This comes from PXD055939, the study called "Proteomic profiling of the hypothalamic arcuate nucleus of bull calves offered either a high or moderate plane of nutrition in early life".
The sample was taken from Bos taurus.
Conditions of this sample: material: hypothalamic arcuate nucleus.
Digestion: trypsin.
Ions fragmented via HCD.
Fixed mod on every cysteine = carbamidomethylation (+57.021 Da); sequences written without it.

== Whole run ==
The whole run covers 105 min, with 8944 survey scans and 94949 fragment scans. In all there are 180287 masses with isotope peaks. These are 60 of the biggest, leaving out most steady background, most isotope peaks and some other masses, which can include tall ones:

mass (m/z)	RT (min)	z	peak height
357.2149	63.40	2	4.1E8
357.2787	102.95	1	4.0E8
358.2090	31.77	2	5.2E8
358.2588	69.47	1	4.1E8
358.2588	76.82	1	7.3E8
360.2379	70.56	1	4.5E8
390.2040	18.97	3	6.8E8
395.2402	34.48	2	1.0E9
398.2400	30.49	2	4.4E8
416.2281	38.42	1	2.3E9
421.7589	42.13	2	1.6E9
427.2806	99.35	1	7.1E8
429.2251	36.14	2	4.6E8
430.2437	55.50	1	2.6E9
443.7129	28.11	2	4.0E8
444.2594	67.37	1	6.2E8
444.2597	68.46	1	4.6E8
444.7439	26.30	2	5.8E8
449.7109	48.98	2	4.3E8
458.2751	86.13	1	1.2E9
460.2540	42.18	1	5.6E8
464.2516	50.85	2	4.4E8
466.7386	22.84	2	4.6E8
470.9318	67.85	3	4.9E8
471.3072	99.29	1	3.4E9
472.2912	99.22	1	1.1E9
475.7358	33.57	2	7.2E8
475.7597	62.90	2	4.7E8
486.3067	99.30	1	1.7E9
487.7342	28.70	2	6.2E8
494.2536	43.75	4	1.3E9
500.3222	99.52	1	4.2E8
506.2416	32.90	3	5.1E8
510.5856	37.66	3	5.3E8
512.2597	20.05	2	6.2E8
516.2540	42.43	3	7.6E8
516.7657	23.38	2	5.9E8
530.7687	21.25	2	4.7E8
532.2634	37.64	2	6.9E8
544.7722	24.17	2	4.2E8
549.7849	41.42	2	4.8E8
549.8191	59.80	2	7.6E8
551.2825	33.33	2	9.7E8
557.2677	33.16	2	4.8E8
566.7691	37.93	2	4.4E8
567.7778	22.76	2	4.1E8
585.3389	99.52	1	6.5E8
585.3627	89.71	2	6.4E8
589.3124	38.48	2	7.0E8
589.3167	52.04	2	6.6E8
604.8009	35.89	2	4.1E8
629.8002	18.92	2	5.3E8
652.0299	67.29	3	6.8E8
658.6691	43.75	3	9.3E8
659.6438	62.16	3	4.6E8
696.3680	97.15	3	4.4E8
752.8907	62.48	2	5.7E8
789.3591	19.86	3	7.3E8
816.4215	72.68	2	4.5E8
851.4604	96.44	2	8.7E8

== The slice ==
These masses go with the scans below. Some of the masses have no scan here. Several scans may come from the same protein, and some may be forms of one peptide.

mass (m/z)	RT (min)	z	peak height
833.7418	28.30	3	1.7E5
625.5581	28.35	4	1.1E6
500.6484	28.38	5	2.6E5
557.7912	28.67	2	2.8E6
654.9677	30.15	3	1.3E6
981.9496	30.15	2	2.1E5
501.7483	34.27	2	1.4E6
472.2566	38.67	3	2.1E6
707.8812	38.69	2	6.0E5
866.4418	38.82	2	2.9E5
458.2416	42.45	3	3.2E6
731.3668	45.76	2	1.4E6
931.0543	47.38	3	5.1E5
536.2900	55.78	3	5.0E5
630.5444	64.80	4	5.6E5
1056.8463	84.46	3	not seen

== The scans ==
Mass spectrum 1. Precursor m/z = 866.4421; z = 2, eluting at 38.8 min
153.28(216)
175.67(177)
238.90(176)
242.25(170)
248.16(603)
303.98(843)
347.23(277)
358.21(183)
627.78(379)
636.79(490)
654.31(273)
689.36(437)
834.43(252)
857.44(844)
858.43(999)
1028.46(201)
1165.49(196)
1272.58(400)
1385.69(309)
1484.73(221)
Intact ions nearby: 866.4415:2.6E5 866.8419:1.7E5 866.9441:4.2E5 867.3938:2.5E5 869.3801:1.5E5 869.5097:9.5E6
Potential peptides:
  QERQELEETEIVTK (prob. 0.60)
Ions assigned: 857.44 precursor-H2O++ | 248.16 y2+ | 636.79 b10++ | 1272.58 b10+ | 627.78 b10-H2O++ | 347.23 y3+ | 1484.73 b12+

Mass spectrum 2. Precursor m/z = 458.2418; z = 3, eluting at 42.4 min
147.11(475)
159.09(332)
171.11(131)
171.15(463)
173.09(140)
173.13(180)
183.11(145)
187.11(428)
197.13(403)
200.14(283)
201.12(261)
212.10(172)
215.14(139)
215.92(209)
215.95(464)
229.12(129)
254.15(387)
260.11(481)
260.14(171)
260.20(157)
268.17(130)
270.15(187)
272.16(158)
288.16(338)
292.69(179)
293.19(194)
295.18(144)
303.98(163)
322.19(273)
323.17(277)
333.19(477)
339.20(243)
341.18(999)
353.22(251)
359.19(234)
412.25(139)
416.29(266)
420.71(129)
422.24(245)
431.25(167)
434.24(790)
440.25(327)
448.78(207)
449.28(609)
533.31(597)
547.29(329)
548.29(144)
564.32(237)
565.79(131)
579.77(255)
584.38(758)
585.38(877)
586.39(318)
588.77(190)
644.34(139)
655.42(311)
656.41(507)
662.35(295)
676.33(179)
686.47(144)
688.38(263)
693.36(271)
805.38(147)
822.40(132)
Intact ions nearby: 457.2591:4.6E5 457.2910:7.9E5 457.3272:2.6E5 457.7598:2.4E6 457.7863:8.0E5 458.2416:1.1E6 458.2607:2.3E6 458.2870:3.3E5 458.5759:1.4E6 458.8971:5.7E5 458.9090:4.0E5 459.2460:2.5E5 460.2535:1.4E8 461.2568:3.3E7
Potential peptides:
  ELKPNEEVTWK (prob. 0.99)
Ions assigned: 434.24 y3+ | 533.31 y4+ | 333.19 y2+ | 147.11 y1+ | 159.09 imm W | 662.35 y5+ | 693.36 b6-H2O+ | 353.22 b3-H2O+ | 564.32 b5-H2O+ | 215.14 a2+ | 644.34 y5-H2O+ | 822.40 b7-H2O+ | 565.79 y9++

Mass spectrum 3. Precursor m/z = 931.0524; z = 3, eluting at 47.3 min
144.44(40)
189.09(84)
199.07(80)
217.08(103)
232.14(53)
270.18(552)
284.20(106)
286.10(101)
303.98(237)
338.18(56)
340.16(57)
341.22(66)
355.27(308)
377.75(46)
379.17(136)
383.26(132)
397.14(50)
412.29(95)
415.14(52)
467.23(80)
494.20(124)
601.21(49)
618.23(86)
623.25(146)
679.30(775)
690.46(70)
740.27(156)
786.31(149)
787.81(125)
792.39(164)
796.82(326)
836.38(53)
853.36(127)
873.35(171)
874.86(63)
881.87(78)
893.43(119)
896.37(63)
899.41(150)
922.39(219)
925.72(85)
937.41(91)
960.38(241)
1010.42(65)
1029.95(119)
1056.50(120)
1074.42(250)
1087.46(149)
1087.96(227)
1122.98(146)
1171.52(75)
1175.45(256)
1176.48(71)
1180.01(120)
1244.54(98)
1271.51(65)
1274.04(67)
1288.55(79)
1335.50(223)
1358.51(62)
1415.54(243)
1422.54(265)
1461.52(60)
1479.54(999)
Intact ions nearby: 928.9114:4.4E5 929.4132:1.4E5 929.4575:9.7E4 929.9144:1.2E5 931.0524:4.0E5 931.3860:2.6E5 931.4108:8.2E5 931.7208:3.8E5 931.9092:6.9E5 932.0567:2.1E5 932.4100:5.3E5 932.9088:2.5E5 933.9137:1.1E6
Potential peptides:
  DTSENADGQSDENKEDYTIPDEYR (prob. 0.99)
Ions assigned: 679.30 y5+ | 1087.96 y18++ M+1 | 792.39 y6+ | 1087.46 y18++ | 1122.98 y19++ | 1056.50 y8+ | 1180.01 y20++ | 1029.95 y17++ | 893.43 y7+ | 217.08 b2+ | 286.10 b3-H2O+ | 1244.54 y21++ | 937.41 y15++ | 618.23 b6+ | 189.09 a2+ | 199.07 b2-H2O+ | 467.23 y3+ | 1171.52 y9+ | 340.16 y5++ | 338.18 y2+ | 836.38 y13++ | 415.14 b4-H2O+ | 601.21 b6-NH3+
Probable second peptide in the scan: VGLIGSCTNSSYEDM(ox)GR, charge 2, m/z 931.41; its peaks: 232.14 y2+ | 270.18 b3+ | 379.17 y3+ | 383.26 b4+ | 494.20 y4+ | 623.25 y5+ | 786.31 y6+ | 960.38 y8+ | 1074.42 y9+ | 1335.50 y11+ | 1479.54 y13+

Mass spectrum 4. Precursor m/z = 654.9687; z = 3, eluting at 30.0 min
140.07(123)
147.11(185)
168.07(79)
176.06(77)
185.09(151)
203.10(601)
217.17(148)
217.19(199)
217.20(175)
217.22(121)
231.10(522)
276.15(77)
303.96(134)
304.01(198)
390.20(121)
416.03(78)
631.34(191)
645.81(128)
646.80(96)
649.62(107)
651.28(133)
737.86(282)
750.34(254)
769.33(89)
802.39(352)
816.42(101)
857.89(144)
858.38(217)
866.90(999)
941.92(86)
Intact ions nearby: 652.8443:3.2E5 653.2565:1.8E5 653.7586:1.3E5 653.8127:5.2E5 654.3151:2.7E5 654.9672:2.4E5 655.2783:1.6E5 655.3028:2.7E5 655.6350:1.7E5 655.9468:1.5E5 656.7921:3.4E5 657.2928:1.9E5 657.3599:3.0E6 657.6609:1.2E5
Potential peptides:
  TEEEGERGSDEILQNEK (prob. 0.90)
Ions assigned: 866.90 y15++ | 203.10 a2+ | 231.10 b2+ | 802.39 y14++ | 737.86 y13++ | 858.38 y15-NH3++ | 631.34 y5+ | 147.11 y1+ | 857.89 y15-H2O++ | 390.20 y3+ | 276.15 y2+

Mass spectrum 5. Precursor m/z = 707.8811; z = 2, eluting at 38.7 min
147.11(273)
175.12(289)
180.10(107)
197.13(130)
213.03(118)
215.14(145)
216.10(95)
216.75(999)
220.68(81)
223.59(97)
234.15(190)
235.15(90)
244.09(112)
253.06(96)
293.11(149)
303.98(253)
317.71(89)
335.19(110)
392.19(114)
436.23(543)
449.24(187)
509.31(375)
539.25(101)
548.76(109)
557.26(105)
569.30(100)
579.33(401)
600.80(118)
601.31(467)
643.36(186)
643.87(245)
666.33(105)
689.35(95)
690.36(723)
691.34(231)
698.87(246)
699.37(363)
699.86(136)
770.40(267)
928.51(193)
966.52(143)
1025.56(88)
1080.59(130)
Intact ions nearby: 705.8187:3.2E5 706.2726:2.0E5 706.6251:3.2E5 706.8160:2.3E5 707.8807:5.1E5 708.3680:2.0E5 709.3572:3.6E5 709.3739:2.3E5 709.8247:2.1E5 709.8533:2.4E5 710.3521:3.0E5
Potential peptides:
  EIREELPVNTSK (prob. 0.99)
Ions assigned: 699.37 precursor-NH3++ | 147.11 y1+ | 770.40 b6+ | 698.87 precursor-H2O++ | 234.15 y2+ | 449.24 y4+ | 643.36 y11++ | 215.14 a2+ | 966.52 b8+ | 1080.59 b9+ | 335.19 y3+

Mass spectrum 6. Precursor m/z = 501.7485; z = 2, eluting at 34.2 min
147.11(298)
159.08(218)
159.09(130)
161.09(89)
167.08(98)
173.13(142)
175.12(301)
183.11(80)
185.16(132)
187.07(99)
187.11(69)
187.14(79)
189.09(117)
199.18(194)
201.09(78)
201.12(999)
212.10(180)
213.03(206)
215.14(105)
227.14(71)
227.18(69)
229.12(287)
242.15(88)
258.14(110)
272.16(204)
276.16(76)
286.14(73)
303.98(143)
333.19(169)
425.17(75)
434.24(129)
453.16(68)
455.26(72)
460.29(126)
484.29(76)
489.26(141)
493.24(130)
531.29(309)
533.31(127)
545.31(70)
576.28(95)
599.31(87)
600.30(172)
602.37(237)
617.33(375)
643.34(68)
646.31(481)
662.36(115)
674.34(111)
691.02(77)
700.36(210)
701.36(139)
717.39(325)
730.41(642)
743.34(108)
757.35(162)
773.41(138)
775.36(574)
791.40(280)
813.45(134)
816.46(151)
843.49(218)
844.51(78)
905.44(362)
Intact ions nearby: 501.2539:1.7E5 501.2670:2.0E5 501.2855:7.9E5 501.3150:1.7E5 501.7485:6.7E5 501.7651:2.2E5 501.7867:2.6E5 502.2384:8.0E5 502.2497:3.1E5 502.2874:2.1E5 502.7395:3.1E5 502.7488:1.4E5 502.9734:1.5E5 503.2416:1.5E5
Compared with scan 2, the neutral mass is about 370.22 Da lighter. The peaks in common include scan 2's y1+, y2+, y3+, y4+ and y5+.
Potential peptides:
  PNEEVTWK (prob. 0.99)
Ions assigned: 905.44 y7+ | 147.11 y1+ | 791.40 y6+ | 212.10 b2+ | 333.19 y2+ | 159.09 imm W | 493.24 precursor-NH3++ | 434.24 y3+ | 533.31 y4+ | 662.36 y5+ | 453.16 b4-NH3+

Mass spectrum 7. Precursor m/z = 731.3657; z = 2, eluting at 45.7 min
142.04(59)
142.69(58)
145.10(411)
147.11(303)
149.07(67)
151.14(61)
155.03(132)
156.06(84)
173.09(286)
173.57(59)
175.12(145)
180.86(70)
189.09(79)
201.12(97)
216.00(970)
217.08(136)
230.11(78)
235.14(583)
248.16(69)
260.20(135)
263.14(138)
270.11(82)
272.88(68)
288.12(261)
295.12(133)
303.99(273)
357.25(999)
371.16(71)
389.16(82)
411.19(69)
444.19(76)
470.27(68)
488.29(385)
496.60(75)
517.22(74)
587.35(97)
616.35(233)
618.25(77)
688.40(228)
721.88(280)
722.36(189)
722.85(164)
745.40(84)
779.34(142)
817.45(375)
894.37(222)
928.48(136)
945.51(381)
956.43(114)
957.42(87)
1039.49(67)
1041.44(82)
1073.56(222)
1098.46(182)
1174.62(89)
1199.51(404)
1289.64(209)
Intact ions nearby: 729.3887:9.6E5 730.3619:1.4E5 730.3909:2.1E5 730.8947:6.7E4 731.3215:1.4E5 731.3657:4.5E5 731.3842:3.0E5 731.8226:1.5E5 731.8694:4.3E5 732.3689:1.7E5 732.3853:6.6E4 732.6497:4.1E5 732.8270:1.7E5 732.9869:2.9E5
Potential peptides:
  TADTQQETVMPLK (prob. 0.99)
Ions assigned: 357.25 y3+ | 145.10 a2+ | 488.29 y4+ | 945.51 y8+ | 817.45 y7+ | 147.11 y1+ | 173.09 b2+ | 288.12 b3+ | 688.40 y6+ | 1073.56 y9+ | 1289.64 y11+ | 722.36 precursor-H2O++ | 722.85 precursor-NH3++ | 928.48 y8-NH3+ | 217.08 int DT | 260.20 y2+ | 956.43 b9-H2O+ | 201.12 int TV | 587.35 y5+ | 1174.62 y10+ | 957.42 b9-NH3+ | 270.11 b3-H2O+ | 389.16 b4+ | 189.09 int DT-CO | 230.11 int TQ | 517.22 b5+ | 371.16 b4-H2O+

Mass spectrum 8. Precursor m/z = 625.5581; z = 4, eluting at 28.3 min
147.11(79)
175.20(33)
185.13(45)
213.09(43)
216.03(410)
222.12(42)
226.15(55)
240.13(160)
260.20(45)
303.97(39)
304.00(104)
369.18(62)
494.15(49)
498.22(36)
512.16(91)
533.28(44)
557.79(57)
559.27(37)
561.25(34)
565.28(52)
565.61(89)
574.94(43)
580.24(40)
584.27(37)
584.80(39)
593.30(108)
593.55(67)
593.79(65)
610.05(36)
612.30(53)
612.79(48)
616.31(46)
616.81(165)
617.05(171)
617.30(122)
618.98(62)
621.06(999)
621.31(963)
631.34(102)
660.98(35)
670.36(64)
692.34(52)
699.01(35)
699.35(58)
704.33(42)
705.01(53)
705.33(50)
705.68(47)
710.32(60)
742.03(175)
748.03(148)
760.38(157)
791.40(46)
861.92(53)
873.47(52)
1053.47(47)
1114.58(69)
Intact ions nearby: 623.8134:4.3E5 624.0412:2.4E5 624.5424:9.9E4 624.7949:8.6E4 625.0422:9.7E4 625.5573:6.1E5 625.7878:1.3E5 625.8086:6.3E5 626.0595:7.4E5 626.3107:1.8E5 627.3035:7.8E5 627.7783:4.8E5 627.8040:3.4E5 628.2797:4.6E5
Potential peptides:
  EKEEEEEEKPKPGSIEENQLK (prob. 0.99)
Ions assigned: 621.06 precursor-H2O++++ | 621.31 precursor-NH3++++ | 240.13 b2-H2O+ | 760.38 y6+ | 748.03 y19+++ | 593.30 y20++++ | 631.34 y5+ | 147.11 y1+ | 1114.58 y10+ | 593.55 y20++++ M+1 | 670.36 y12++ | 618.98 y16+++ | 369.18 b3-H2O+ | 557.79 y10++ | 226.15 int KP | 705.01 y18+++ | 873.47 y7+ | 260.20 y2+ | 498.22 b4-H2O+

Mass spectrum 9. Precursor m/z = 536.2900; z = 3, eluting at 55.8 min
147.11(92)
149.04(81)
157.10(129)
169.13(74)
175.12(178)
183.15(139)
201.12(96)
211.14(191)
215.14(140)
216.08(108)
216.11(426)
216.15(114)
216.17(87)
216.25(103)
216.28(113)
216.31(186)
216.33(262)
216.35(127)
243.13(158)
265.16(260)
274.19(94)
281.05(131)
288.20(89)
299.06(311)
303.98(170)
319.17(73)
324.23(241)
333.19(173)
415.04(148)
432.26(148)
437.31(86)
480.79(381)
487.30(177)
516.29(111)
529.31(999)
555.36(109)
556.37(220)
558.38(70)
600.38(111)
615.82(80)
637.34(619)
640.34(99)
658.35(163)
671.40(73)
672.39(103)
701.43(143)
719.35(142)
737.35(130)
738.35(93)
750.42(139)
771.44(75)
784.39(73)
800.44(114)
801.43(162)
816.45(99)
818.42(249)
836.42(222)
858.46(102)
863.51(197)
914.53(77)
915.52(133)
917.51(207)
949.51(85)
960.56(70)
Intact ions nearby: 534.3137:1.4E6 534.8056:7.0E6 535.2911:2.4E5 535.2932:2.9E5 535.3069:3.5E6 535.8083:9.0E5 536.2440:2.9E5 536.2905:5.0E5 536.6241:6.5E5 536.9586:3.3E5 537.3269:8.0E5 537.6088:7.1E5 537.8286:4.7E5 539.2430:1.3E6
Potential peptides:
  ENGVHSLVIEPVSAR (prob. 0.99)
Ions assigned: 529.31 y5+ | 265.16 y5++ | 818.42 b8-H2O+ | 836.42 b8+ | 175.12 y1+ | 333.19 y3+ | 658.35 y6+ | 432.26 y4+ | 719.35 b7-H2O+ | 737.35 b7+ | 640.34 y6-H2O+ | 949.51 b9+ | 771.44 y7+

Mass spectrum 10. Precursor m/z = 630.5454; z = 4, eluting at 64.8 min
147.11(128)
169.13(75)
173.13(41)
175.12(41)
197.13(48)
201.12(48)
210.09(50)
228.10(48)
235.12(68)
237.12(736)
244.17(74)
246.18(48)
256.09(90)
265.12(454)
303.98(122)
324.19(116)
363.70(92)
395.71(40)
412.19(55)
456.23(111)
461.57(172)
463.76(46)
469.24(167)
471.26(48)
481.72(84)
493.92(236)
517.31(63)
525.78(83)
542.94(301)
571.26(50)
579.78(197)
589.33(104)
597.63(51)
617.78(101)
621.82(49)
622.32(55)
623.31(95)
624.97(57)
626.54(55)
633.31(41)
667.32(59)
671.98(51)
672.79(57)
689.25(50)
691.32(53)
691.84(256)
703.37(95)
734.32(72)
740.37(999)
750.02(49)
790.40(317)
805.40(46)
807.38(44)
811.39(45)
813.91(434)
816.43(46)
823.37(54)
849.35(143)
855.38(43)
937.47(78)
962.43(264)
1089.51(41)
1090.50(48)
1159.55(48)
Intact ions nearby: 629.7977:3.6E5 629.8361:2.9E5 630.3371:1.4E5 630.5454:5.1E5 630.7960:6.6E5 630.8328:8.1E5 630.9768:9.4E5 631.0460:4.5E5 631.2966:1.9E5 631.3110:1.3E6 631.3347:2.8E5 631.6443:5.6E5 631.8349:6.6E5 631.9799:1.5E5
Potential peptides:
  R(cit)DSFDDRGPSLNPVLDYDHGSR (prob. 0.70)
  RDSFDDRGPSLN(deam)PVLDYDHGSR (prob. 0.15)
Ions assigned (best match): 542.94 y15+++ | 962.43 y8+ | 579.78 y10++ | 849.35 y7+ | 456.23 y4+ | 256.09 b2-NH3+ | 481.72 y8++ | 734.32 y6+ | 672.79 b12-NH3++ | 571.26 y5+ | 175.12 y1+ | 633.31 y17+++

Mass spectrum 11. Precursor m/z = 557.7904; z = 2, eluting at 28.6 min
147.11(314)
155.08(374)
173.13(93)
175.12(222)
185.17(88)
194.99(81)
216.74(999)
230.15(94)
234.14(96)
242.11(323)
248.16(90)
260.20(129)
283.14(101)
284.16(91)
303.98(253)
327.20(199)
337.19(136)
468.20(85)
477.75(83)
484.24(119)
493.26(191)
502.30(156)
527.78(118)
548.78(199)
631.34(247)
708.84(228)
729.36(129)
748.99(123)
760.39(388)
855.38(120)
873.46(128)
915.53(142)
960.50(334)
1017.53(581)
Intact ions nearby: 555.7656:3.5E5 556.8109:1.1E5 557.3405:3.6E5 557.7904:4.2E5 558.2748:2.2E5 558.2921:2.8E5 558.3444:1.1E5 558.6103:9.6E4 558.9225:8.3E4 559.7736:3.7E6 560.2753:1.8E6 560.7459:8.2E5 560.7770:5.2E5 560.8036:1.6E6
Against scan 8, the neutral mass is about 1384.64 Da lighter. Shared peaks include that scan's y1+, y2+, y5+, y6+ and y7+.
Potential peptides:
  PGSIEENQLK (prob. 0.99)
Ions assigned: 1017.53 y9+ | 760.39 y6+ | 155.08 b2+ | 960.50 y8+ | 242.11 b3+ | 147.11 y1+ | 631.34 y5+ | 548.78 precursor-H2O++ | 502.30 y4+ | 337.19 b4-H2O+ | 260.20 y2+ | 873.46 y7+ | 855.38 b8+ | 484.24 b5+

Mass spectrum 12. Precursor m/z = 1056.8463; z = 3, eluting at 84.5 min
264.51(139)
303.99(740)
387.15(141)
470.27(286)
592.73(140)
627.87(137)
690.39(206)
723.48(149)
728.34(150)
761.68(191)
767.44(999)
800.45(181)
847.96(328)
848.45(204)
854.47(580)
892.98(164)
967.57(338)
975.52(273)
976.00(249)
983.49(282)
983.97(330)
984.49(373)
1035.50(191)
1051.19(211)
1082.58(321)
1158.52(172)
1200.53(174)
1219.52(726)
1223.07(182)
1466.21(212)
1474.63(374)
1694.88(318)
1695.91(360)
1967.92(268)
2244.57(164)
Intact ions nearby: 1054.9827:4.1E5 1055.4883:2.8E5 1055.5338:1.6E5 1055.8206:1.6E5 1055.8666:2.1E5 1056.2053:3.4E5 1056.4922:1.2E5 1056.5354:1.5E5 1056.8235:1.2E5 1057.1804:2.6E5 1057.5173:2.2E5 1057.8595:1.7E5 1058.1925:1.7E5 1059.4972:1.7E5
Potential peptides:
  SQREDANTTSEPSAPSSDLLDLSPSLPTPR (prob. 0.60)
Ions assigned: 767.44 y7+ | 1219.52 b11+ | 854.47 y8+ | 1474.63 b14+ | 967.57 y9+ | 847.96 y16++ | 1082.58 y10+ | 1694.88 y16+ | 470.27 y4+ | 975.52 y19++ | 1051.19 precursor-NH3+++ | 387.15 int PSSD

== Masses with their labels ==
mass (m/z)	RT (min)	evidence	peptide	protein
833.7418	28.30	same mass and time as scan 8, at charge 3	EKEEEEEEKPKPGSIEENQLK	a variant or close relative of CALD1
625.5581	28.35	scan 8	EKEEEEEEKPKPGSIEENQLK	a variant or close relative of CALD1
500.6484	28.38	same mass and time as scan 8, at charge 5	EKEEEEEEKPKPGSIEENQLK	a variant or close relative of CALD1
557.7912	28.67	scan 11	PGSIEENQLK	a variant or close relative of CALD1
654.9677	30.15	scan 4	TEEEGERGSDEILQNEK	CALD1
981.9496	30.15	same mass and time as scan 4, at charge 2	TEEEGERGSDEILQNEK	CALD1
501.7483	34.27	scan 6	PNEEVTWK	NDUFB1
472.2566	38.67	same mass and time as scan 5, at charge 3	EIREELPVNTSK	MTDH
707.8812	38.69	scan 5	EIREELPVNTSK	MTDH
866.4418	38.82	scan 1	QERQELEETEIVTK (uncertain)	CALD1, if the peptide is right
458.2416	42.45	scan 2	ELKPNEEVTWK	NDUFB1
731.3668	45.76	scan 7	TADTQQETVMPLK	CALD1
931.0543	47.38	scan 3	DTSENADGQSDENKEDYTIPDEYR	MATR3
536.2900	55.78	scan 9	ENGVHSLVIEPVSAR	PALLD
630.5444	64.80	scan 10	R(cit)DSFDDRGPSLNPVLDYDHGSR (site uncertain)	MATR3
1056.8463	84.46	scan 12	SQREDANTTSEPSAPSSDLLDLSPSLPTPR (uncertain)	TOM1L1, if the peptide is right

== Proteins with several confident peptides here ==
- Scans 2 and 6: 2 peptides of NADH dehydrogenase [ubiquinone] 1 beta subcomplex subunit 1 (NDUFB1, Q02378). These scans cover residues 47-57 of its 57 residues.
- Scans 3 and 10: 2 peptides of Matrin 3 (MATR3, A0AAA9TE63). These scans cover residues 186-207 and 759-782 of its 849 residues.
- Scans 4, 7, 8 and 11: 4 peptides of Caldesmon 1 (CALD1, A0AAA9TRW0) or of its close relatives. Scan 1 may belong here too.